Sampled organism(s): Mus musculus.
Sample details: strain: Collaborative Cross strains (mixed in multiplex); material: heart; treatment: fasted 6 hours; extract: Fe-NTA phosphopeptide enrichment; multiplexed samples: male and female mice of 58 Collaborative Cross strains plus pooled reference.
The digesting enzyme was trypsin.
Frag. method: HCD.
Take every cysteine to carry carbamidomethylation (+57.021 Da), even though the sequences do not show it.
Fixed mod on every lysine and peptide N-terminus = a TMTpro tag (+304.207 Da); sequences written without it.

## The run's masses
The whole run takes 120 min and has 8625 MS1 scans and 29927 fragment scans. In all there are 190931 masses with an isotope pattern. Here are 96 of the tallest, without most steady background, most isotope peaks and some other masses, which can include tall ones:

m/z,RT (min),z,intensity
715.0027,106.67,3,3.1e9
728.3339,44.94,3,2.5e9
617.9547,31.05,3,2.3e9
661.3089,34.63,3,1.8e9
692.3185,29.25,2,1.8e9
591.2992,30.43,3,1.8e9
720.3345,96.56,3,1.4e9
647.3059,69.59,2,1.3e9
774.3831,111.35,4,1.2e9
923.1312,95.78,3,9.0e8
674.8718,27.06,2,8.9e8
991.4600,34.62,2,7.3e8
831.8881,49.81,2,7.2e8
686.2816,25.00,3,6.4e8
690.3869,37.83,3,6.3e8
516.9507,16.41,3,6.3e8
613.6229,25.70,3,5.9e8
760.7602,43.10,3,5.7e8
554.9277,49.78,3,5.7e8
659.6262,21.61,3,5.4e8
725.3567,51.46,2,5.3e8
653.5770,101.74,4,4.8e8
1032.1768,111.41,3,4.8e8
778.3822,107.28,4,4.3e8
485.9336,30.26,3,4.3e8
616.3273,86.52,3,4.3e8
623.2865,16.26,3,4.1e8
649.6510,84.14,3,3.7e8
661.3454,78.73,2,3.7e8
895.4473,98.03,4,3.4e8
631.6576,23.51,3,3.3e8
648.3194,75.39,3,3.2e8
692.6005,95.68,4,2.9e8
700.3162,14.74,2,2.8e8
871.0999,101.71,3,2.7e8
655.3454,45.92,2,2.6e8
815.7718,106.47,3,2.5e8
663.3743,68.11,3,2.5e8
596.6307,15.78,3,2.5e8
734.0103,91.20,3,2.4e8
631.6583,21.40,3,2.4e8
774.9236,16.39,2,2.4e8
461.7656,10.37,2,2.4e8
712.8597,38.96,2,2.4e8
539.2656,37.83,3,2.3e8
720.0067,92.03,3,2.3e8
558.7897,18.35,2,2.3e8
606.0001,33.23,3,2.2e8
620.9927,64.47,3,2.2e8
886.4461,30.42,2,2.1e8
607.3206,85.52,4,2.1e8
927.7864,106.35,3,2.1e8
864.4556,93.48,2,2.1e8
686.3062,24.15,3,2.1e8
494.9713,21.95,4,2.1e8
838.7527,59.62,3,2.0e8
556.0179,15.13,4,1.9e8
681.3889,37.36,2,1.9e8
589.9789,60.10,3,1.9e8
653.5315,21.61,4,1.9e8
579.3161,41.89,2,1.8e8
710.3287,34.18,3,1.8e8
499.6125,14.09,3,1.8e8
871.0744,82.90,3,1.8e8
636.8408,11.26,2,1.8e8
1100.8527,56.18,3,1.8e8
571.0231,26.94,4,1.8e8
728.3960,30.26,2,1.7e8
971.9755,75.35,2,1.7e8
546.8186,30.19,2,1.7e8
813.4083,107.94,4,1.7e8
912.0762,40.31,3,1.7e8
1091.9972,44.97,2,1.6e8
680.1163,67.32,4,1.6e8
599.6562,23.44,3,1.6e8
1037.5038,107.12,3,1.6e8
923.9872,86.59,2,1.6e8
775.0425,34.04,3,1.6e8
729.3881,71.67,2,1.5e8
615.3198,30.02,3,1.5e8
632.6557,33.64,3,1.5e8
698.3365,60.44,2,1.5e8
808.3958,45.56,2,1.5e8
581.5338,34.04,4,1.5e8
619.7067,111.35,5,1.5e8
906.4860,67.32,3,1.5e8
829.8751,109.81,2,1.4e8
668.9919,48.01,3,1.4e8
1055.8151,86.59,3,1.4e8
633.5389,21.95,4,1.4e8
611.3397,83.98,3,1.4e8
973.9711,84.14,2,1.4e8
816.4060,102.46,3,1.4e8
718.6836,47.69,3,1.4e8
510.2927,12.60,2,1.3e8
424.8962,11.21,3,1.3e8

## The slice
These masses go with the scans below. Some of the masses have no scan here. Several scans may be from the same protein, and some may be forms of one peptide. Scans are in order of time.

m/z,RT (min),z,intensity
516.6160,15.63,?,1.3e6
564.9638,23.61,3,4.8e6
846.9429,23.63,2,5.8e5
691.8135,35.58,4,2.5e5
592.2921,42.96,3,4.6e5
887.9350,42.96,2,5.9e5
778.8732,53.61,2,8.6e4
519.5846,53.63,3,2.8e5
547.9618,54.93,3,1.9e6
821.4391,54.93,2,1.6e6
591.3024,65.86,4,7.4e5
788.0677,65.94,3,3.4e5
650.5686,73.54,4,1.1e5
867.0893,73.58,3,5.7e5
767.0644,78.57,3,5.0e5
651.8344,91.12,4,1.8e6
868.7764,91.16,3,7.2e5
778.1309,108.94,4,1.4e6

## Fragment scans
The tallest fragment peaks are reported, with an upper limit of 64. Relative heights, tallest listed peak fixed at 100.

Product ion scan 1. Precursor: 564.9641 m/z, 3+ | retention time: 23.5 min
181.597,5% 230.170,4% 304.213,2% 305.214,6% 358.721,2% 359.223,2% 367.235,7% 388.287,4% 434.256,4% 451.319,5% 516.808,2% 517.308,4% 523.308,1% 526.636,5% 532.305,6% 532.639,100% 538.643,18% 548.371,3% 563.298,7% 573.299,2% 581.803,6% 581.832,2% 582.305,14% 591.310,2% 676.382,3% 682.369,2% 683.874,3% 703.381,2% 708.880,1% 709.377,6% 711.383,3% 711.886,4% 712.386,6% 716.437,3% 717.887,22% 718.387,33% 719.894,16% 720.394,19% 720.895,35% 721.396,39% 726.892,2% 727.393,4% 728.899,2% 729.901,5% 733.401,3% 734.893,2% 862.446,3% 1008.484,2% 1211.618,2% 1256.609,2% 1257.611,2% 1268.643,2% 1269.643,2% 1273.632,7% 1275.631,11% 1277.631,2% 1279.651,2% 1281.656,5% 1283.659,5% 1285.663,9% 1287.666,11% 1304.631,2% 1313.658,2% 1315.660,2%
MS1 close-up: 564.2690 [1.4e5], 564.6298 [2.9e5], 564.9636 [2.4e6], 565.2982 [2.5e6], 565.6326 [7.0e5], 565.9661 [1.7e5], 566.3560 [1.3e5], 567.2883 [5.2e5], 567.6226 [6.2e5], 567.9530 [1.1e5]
Fragment assignments:
- 304.213: y(2) 2+
- 305.214: intact tag
- 367.235: y(4)-H3PO4 2+
- 434.256: b(1)
- 451.319: y(1)
- 516.808: y(7)-H3PO4 2+
- 532.305: prec-H3PO4 3+
- 563.298: b(2)
- 676.382: b(3)
- 733.401: b(4)
- 862.446: b(5)
Possible identities: {"EELGEGS[Phospho]RK": "highly likely"}

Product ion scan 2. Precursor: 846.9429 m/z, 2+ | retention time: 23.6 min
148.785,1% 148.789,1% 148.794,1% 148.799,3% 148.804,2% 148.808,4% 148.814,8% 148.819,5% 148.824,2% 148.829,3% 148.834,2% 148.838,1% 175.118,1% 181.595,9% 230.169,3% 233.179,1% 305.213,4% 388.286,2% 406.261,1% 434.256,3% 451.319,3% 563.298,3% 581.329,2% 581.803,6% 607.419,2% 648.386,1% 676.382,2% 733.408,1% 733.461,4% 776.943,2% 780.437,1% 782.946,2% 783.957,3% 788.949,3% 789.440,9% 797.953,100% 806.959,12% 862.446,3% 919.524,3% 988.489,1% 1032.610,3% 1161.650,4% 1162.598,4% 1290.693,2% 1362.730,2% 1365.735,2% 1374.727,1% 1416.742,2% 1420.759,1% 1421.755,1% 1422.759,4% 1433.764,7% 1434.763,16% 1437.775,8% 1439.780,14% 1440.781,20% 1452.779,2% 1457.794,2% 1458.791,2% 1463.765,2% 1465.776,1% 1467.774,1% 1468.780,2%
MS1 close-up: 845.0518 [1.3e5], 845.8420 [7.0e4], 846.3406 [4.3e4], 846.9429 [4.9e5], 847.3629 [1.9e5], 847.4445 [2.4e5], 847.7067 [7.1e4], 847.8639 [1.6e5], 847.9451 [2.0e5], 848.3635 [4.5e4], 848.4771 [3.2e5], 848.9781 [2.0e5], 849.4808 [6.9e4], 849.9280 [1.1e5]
The same neutral mass as scan 1, at another charge and at about the same time. Recurring here: that scan's b(1), b(2), b(3), b(4), b(5) and y(1).
Fragment assignments:
- 305.213: intact tag
- 406.261: a(1)
- 434.256: b(1)
- 451.319: y(1)
- 563.298: b(2)
- 581.329: y(8)-H3PO4 2+
- 607.419: y(2)
- 648.386: a(3)
- 676.382: b(3)
- 733.408: b(4)
- 733.461: y(4)-H3PO4
- 797.953: prec-H3PO4 2+
- 862.446: b(5)
- 919.524: y(6)-H3PO4
- 988.489: b(7)-H3PO4
- 1032.610: y(7)-H3PO4
- 1161.650: y(8)-H3PO4
Possible identities: {"EELGEGS[Phospho]RK": "almost certain"}

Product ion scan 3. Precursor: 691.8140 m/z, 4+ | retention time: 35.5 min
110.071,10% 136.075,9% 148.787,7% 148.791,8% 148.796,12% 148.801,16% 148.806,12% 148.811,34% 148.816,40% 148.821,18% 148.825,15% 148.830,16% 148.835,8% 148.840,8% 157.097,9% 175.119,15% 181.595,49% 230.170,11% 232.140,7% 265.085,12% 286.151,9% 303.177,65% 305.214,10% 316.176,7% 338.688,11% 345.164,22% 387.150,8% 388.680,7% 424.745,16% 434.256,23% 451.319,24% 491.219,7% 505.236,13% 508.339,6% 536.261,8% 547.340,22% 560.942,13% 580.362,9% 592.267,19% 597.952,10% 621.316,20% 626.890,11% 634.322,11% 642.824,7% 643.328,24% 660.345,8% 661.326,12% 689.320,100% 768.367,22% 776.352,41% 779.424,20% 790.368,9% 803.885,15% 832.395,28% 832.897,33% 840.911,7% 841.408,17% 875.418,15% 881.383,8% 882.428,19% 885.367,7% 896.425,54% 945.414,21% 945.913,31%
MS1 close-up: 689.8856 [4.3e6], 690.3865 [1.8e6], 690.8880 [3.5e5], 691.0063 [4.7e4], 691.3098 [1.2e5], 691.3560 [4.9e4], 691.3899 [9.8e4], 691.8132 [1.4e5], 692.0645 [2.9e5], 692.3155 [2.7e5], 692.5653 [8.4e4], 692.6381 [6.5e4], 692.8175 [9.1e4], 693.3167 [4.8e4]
Fragment assignments:
- 136.075: immonium Y
- 175.119: y(1)
- 286.151: y(2)-NH3
- 303.177: y(2)
- 305.214: intact tag
- 345.164: y(6) 2+
- 387.150: internal PSSD
- 388.680: y(7) 2+
- 434.256: b(1)
- 505.236: y(4)
- 547.340: b(2)
- 592.267: y(5)
- 689.320: y(6)
- 768.367: b(11)-H3PO4 2+
- 776.352: y(7)
- 779.424: b(4)-H3PO4
- 803.885: b(12)-H3PO4 2+
- 832.395: b(13)-H3PO4 2+
- 832.897: b(13)-H3PO4 2+ isotope
- 875.418: y(8)
- 881.383: b(13) 2+
- 896.425: b(14)-H3PO4 2+
- 945.414: b(14) 2+
- 945.913: b(14) 2+ isotope
Possible identities: {"ELYS[Phospho]PSGERDDAGQVSPSSDQR": "highly likely"}

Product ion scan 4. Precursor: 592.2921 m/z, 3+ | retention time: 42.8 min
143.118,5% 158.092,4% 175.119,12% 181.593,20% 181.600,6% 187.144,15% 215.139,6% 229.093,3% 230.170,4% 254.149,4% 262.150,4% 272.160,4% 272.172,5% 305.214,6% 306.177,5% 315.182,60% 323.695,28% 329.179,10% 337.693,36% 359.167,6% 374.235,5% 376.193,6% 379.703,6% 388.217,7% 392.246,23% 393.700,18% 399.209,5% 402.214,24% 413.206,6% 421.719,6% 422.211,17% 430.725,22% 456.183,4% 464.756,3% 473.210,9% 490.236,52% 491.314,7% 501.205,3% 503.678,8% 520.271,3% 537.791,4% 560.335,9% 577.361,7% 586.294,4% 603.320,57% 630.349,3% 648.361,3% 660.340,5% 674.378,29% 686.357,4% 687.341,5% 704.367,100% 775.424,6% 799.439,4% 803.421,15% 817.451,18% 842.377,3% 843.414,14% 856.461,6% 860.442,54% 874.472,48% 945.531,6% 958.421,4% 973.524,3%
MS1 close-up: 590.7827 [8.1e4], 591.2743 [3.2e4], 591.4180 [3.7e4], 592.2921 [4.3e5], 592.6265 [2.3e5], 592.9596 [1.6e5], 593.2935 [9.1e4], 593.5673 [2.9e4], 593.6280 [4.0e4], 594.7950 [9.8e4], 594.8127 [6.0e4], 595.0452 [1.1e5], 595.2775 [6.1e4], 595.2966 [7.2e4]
Fragment assignments:
- 158.092: y(1)-NH3
- 175.119: y(1)
- 187.144: internal LT-CO
- 215.139: internal LT
- 229.093: internal NN
- 254.149: internal GLT-H2O
- 262.150: y(2)
- 272.160: internal GLT
- 305.214: intact tag
- 329.179: internal TLN
- 359.167: y(3)-NH3
- 376.193: y(3)
- 392.246: b(1)
- 473.210: y(4)-NH3
- 490.236: y(4)
- 491.314: b(2)
- 560.335: b(3)-H3PO4
- 586.294: prec-H2O 3+
- 603.320: y(5)
- 674.378: b(4)-H3PO4
- 686.357: y(6)-H2O
- 687.341: y(6)-NH3
- 704.367: y(6)
- 799.439: y(7)-H2O
- 803.421: b(5)-H3PO4
- 817.451: y(7)
- 856.461: y(8)-H2O
- 860.442: b(6)-H3PO4
- 874.472: y(8)
- 958.421: b(6)
- 973.524: b(7)-H3PO4
Possible identities: {"SVS[Phospho]NEGLTLNNSR": "almost certain"}

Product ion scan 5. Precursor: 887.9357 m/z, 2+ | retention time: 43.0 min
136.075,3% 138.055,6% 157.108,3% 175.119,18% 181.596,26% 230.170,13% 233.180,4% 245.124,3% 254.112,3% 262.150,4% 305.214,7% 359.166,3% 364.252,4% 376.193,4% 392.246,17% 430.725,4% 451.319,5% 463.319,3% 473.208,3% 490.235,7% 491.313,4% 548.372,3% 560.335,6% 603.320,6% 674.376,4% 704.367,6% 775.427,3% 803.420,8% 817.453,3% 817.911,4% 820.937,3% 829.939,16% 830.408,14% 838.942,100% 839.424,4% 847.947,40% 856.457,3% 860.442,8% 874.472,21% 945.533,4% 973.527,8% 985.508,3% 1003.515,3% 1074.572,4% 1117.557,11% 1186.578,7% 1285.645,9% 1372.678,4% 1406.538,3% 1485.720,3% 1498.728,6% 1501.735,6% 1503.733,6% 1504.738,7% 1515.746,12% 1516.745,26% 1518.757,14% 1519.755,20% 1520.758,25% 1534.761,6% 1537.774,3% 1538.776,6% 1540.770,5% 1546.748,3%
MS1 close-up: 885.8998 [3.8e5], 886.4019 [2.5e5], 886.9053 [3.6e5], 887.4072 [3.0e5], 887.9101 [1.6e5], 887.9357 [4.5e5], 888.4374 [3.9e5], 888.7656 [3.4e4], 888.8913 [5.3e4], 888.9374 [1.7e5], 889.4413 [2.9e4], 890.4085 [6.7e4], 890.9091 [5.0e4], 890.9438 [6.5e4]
Same neutral mass as scan 4, at another charge and at about the same time. Shared peaks include scan 4's y(1), y(2), y(3), y(4), y(5), y(6), y(7) and y(8).
Fragment assignments:
- 157.108: y(1)-H2O
- 175.119: y(1)
- 245.124: y(2)-NH3
- 262.150: y(2)
- 305.214: intact tag
- 359.166: y(3)-NH3
- 364.252: a(1)
- 376.193: y(3)
- 392.246: b(1)
- 463.319: a(2)
- 473.208: y(4)-NH3
- 490.235: y(4)
- 491.313: b(2)
- 560.335: b(3)-H3PO4
- 603.320: y(5)
- 674.376: b(4)-H3PO4
- 704.367: y(6)
- 803.420: b(5)-H3PO4
- 817.453: y(7)
- 838.942: prec-H3PO4 2+
- 856.457: y(8)-H2O
- 860.442: b(6)-H3PO4
- 874.472: y(8)
- 973.527: b(7)-H3PO4
- 985.508: y(9)-H2O
- 1003.515: y(9)
- 1074.572: b(8)-H3PO4
- 1117.557: y(10)
- 1186.578: y(11)-H3PO4
- 1285.645: b(9)
Possible identities: {"SVS[Phospho]NEGLTLNNSR": "almost certain"}

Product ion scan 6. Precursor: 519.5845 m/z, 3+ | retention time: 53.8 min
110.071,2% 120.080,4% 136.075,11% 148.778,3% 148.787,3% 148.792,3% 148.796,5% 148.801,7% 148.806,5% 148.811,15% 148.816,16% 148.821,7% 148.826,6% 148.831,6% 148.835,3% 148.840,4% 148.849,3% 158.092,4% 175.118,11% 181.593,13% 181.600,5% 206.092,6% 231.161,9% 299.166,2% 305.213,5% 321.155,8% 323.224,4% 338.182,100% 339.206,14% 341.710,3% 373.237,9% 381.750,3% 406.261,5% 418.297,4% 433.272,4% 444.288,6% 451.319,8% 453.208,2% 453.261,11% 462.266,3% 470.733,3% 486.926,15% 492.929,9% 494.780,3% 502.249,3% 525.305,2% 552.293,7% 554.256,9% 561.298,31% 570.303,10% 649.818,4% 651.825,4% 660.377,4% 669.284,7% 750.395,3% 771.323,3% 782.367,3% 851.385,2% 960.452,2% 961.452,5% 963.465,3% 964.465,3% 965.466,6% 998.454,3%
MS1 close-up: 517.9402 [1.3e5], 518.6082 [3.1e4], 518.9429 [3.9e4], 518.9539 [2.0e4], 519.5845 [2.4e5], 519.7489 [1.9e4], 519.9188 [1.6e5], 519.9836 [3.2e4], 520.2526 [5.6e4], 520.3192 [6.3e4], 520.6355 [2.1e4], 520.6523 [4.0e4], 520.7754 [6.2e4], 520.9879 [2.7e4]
Fragment assignments:
- 120.080: immonium F
- 136.075: immonium Y
- 158.092: y(1)-NH3
- 175.118: y(1)
- 231.161: b(1) 2+
- 305.213: intact tag
- 321.155: y(2)-NH3
- 338.182: y(2)
- 339.206: b(3)-H3PO4 2+
- 453.208: y(3)
- 453.261: b(5)-H3PO4 2+
- 486.926: prec-H3PO4 3+
- 502.249: b(5) 2+
- 554.256: y(4)
- 561.298: b(7)-H3PO4 2+
- 669.284: y(5)
- 782.367: y(6)
- 851.385: y(7)-H3PO4
- 998.454: y(8)-H3PO4
Possible identities: {"RFS[Phospho]LDTDYR": "almost certain"}

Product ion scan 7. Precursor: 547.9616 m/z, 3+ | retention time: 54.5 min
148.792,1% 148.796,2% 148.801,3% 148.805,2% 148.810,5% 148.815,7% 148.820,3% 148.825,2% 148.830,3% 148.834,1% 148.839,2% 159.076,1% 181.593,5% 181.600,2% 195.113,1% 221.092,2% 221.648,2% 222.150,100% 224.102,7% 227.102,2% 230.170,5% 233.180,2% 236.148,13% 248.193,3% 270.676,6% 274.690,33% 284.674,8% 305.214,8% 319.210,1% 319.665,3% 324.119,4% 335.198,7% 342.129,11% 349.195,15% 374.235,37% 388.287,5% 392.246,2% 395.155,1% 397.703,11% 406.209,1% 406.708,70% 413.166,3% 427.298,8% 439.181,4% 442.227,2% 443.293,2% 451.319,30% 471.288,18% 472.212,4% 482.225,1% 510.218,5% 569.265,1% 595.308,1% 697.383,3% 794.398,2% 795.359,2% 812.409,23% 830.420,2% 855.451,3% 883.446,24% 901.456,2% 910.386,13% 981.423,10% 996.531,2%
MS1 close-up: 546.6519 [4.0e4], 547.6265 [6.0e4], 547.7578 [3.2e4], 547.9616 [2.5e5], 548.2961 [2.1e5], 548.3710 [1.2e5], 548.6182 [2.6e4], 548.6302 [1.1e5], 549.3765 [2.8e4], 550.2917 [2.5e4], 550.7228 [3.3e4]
Fragment assignments:
- 274.690: y(2) 2+
- 305.214: intact tag
- 324.119: internal PED-H2O
- 342.129: internal PED
- 413.166: internal PEDA
- 439.181: internal PPED
- 451.319: y(1)
- 471.288: b(2)-H3PO4
- 472.212: b(1)
- 510.218: internal PPEDA
- 569.265: b(2)
- 697.383: b(4)-H3PO4
- 795.359: b(4)
- 812.409: b(5)-H3PO4
- 883.446: b(6)-H3PO4
- 910.386: b(5)
- 981.423: b(6)
- 996.531: b(7)-H3PO4
Possible identities: {"S[Phospho]PPEDAIPK": "almost certain"}

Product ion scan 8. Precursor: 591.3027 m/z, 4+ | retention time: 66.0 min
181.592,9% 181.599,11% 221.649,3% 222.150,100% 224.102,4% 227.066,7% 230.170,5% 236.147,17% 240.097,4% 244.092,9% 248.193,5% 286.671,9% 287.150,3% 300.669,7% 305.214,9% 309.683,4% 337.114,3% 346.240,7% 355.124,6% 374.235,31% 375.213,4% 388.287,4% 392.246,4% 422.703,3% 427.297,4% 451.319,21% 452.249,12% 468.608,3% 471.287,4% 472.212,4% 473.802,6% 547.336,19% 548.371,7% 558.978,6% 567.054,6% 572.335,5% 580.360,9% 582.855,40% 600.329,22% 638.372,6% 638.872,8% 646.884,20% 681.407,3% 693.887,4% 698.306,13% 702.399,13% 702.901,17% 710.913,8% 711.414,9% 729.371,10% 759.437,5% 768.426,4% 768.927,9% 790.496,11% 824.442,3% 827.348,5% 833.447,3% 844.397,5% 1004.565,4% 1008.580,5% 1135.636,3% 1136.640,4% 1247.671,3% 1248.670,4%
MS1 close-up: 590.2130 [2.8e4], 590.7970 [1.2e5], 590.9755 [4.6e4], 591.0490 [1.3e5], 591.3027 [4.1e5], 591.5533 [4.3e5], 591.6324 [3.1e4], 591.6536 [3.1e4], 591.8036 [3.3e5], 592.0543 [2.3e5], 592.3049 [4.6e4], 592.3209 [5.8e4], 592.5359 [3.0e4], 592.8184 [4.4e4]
Fragment assignments:
- 305.214: intact tag
- 375.213: internal AFR
- 451.319: y(1)
- 471.287: b(2)-H3PO4
- 472.212: b(1)
- 473.802: y(5) 2+
- 547.336: y(6) 2+
- 580.360: y(2)
- 582.855: y(7) 2+
- 600.329: b(3)-H3PO4
- 638.372: y(8)-NH3 2+
- 638.872: y(8)-NH3 2+ isotope
- 646.884: y(8) 2+
- 698.306: b(3)
- 702.399: y(9)-NH3 2+
- 702.901: y(9)-NH3 2+ isotope
- 710.913: y(9) 2+
- 711.414: y(9) 2+ isotope
- 729.371: b(4)-H3PO4
- 768.426: y(10) 2+
- 790.496: y(4)
- 824.442: y(11)-NH3 2+
- 827.348: b(4)
- 844.397: b(5)-H3PO4
Possible identities: {"S[Phospho]PEEDQQAFRPLEK": "almost certain"}

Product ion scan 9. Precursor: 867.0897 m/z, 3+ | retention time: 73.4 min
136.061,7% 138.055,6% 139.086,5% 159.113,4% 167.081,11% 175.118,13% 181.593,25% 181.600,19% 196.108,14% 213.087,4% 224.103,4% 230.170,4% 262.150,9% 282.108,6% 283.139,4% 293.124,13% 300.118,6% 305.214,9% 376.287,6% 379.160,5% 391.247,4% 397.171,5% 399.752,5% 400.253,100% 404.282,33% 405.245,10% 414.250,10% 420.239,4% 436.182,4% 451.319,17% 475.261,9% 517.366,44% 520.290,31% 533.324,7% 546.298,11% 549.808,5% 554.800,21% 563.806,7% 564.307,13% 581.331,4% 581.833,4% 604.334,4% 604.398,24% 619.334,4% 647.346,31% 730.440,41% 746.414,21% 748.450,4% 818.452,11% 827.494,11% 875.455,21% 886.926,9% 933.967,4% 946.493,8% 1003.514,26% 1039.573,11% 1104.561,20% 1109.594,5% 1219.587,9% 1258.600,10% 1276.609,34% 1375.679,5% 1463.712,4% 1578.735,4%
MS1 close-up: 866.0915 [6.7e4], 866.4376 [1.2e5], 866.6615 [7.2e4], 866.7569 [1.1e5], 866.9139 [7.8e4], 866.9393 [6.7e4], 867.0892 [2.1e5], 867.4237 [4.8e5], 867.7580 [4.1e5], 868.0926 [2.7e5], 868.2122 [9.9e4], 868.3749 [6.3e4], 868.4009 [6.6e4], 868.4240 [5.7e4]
Fragment assignments:
- 175.118: y(1)
- 213.087: internal PD
- 262.150: y(2)
- 282.108: internal PDS-H2O
- 300.118: internal PDS
- 305.214: intact tag
- 376.287: a(1)
- 397.171: internal PPDS
- 404.282: b(1)
- 475.261: y(4)
- 517.366: b(2)
- 546.298: y(5)
- 604.398: b(3)
- 647.346: y(6)
- 730.440: b(5)-H3PO4
- 746.414: y(7)
- 827.494: b(6)-H3PO4
- 875.455: y(8)
- 946.493: y(9)
- 1003.514: y(10)
- 1039.573: b(8)-H3PO4
- 1104.561: y(11)
- 1219.587: y(12)
- 1258.600: y(13)-H2O
- 1276.609: y(13)
- 1375.679: y(14)
- 1578.735: b(13)-H2O
Possible identities: {"VISGS[Phospho]PPDSVGDTGAEVTANVSR": "almost certain"}

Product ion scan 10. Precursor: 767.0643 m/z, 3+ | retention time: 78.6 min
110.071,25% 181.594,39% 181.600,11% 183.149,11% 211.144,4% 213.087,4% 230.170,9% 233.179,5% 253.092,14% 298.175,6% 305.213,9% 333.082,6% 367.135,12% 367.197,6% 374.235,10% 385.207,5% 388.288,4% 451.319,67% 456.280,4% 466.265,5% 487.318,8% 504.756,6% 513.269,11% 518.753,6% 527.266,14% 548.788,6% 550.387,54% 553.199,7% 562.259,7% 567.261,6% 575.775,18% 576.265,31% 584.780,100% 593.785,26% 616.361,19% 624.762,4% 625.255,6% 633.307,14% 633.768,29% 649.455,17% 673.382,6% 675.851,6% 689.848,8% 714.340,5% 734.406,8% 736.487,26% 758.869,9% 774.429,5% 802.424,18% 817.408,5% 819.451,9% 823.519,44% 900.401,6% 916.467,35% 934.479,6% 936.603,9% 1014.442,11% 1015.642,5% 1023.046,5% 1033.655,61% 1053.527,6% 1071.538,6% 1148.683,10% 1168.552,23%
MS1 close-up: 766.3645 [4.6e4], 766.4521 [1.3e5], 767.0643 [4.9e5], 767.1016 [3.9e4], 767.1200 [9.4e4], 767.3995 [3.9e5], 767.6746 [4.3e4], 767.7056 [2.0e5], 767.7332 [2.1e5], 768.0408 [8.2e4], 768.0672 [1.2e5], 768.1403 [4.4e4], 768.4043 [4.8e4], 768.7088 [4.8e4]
Fragment assignments:
- 110.071: immonium H
- 183.149: internal PL-CO
- 211.144: internal PL
- 213.087: internal DP
- 253.092: internal HD
- 298.175: internal PLS
- 305.213: intact tag
- 367.135: internal NHD
- 385.207: internal PLSS
- 451.319: y(1)
- 487.318: b(2)-H3PO4
- 527.266: b(7)-H3PO4 2+
- 550.387: y(2)
- 584.780: b(8)-H3PO4 2+
- 616.361: b(3)-H3PO4
- 624.762: b(8)-H2O 2+
- 625.255: b(8)-NH3 2+
- 633.307: b(9)-H3PO4 2+
- 633.768: b(8) 2+
- 649.455: y(3)
- 673.382: b(4)-H3PO4
- 689.848: b(10)-H3PO4 2+
- 714.340: b(3)
- 734.406: prec-H3PO4 3+
- 736.487: y(4)
- 802.424: b(5)-H3PO4
- 823.519: y(5)
- 900.401: b(5)
- 916.467: b(6)-H3PO4
- 936.603: y(6)
- 1014.442: b(6)
- 1015.642: y(7)-H2O
- 1033.655: y(7)
- 1053.527: b(7)-H3PO4
- 1148.683: y(8)
- 1168.552: b(8)-H3PO4
Possible identities: {"S[Phospho]LEGENHDPLSSVVK": "almost certain"}

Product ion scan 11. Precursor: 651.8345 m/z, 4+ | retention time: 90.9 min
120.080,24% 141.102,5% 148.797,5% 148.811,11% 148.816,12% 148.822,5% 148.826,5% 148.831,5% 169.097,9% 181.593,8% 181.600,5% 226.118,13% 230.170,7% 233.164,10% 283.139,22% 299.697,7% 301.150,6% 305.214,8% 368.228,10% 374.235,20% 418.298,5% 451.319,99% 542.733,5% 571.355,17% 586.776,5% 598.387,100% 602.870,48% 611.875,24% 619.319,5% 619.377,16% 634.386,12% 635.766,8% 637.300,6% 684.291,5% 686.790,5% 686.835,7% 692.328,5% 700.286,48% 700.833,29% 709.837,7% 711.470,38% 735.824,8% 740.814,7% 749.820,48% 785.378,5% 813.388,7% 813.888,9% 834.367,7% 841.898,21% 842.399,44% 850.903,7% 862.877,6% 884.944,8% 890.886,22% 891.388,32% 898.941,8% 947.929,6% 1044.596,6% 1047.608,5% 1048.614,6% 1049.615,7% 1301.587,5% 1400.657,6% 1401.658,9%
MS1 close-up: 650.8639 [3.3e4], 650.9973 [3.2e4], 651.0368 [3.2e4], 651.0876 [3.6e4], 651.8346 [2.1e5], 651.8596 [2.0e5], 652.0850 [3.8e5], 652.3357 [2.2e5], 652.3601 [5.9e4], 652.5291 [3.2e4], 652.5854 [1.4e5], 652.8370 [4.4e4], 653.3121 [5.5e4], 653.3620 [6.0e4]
Fragment assignments:
- 120.080: immonium F
- 141.102: internal PA-CO
- 169.097: internal PA
- 226.118: internal PAG
- 283.139: internal PAGG
- 299.697: y(2) 2+
- 305.214: intact tag
- 451.319: y(1)
- 542.733: b(6) 2+
- 586.776: b(8)-H3PO4 2+
- 598.387: y(2)
- 635.766: b(8) 2+
- 684.291: b(3)
- 700.286: b(9) 2+
- 700.833: b(10)-H3PO4 2+
- 711.470: y(3)
- 740.814: b(10)-H2O 2+
- 749.820: b(10) 2+
- 813.388: b(13)-H3PO4 2+
- 813.888: b(13)-H3PO4 2+ isotope
- 841.898: b(14)-H3PO4 2+
- 890.886: b(14) 2+
- 891.388: b(14) 2+ isotope
- 1301.587: b(9)-H3PO4
- 1400.657: b(10)-H3PO4
- 1401.658: b(10)-H3PO4 isotope
Possible identities: {"S[Phospho]PDREDGEEVPAGGILFK": "almost certain"}

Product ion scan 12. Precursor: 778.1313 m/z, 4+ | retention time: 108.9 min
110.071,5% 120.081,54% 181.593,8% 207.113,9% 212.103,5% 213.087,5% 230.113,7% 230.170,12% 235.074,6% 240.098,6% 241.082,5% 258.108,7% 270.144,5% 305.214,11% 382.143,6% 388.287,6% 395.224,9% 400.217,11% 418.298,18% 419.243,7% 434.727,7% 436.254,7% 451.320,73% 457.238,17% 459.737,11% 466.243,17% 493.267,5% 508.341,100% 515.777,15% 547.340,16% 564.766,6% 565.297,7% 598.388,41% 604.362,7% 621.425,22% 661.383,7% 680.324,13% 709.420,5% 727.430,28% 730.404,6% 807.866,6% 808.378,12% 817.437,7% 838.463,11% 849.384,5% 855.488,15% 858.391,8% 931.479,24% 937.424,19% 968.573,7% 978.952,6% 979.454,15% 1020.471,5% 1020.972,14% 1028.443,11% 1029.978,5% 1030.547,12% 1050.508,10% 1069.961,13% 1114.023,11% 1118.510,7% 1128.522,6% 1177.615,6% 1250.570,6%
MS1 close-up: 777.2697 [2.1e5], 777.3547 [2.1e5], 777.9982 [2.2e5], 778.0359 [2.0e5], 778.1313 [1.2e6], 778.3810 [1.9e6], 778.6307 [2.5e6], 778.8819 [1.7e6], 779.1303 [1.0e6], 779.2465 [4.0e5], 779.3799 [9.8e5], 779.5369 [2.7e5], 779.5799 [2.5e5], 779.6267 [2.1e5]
Fragment assignments:
- 110.071: immonium H
- 120.081: immonium F
- 230.113: internal QE-CO
- 240.098: internal QE-H2O
- 258.108: internal QE
- 305.214: intact tag
- 436.254: b(1)
- 451.320: y(1)
- 508.341: y(2)
- 565.297: b(2)
- 621.425: y(3)
- 680.324: b(3)
- 808.378: b(4)
- 937.424: b(5)
- 978.952: b(14)-H3PO4 2+
- 1050.508: b(6)
- 1069.961: b(15)-NH3 2+
- 1250.570: b(8)-H3PO4
Possible identities: {"MEDQELMS[Phospho]PEHTLETVSFLGK": "highly likely", "MEDQELMSPEHT[Phospho]LETVSFLGK": "less likely"}

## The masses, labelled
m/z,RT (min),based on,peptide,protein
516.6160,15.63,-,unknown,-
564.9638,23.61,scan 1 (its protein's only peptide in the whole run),EELGEGS[Phospho]RK,Tmem38a (rests on one peptide)
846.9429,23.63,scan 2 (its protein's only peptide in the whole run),EELGEGS[Phospho]RK,Tmem38a (rests on one peptide)
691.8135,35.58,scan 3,ELYS[Phospho]PSGERDDAGQVSPSSDQR,Synm
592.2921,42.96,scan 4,SVS[Phospho]NEGLTLNNSR,Camsap2
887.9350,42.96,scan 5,SVS[Phospho]NEGLTLNNSR,Camsap2
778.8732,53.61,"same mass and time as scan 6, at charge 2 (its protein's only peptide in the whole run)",RFS[Phospho]LDTDYR,Zc3h12c (rests on one peptide)
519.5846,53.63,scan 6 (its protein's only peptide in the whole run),RFS[Phospho]LDTDYR,Zc3h12c (rests on one peptide)
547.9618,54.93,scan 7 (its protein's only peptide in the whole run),S[Phospho]PPEDAIPK,Rcc1 (rests on one peptide)
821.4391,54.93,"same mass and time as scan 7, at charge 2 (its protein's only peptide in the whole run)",S[Phospho]PPEDAIPK,Rcc1 (rests on one peptide)
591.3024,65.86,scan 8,S[Phospho]PEEDQQAFRPLEK,Nes
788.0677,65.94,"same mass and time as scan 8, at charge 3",S[Phospho]PEEDQQAFRPLEK,Nes
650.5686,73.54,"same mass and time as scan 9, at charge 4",VISGS[Phospho]PPDSVGDTGAEVTANVSR,Synm
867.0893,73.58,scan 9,VISGS[Phospho]PPDSVGDTGAEVTANVSR,Synm
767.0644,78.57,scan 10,S[Phospho]LEGENHDPLSSVVK,Nes
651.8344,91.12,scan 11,S[Phospho]PDREDGEEVPAGGILFK,Synm
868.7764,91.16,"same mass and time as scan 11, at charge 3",S[Phospho]PDREDGEEVPAGGILFK,Synm
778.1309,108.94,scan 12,MEDQELMS[Phospho]PEHTLETVSFLGK (site uncertain),Nes

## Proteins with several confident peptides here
- Scans 3, 9 and 11: 3 peptides of Synemin (Synm, Q70IV5). These scans cover residues 1049-1066, 1072-1093 and 1367-1389 of its 1561 residues.
- Scans 8, 10 and 12: 3 peptides of Nestin (Nes, Q6P5H2). These scans cover residues 616-636, 688-701 and 977-991 of its 1864 residues.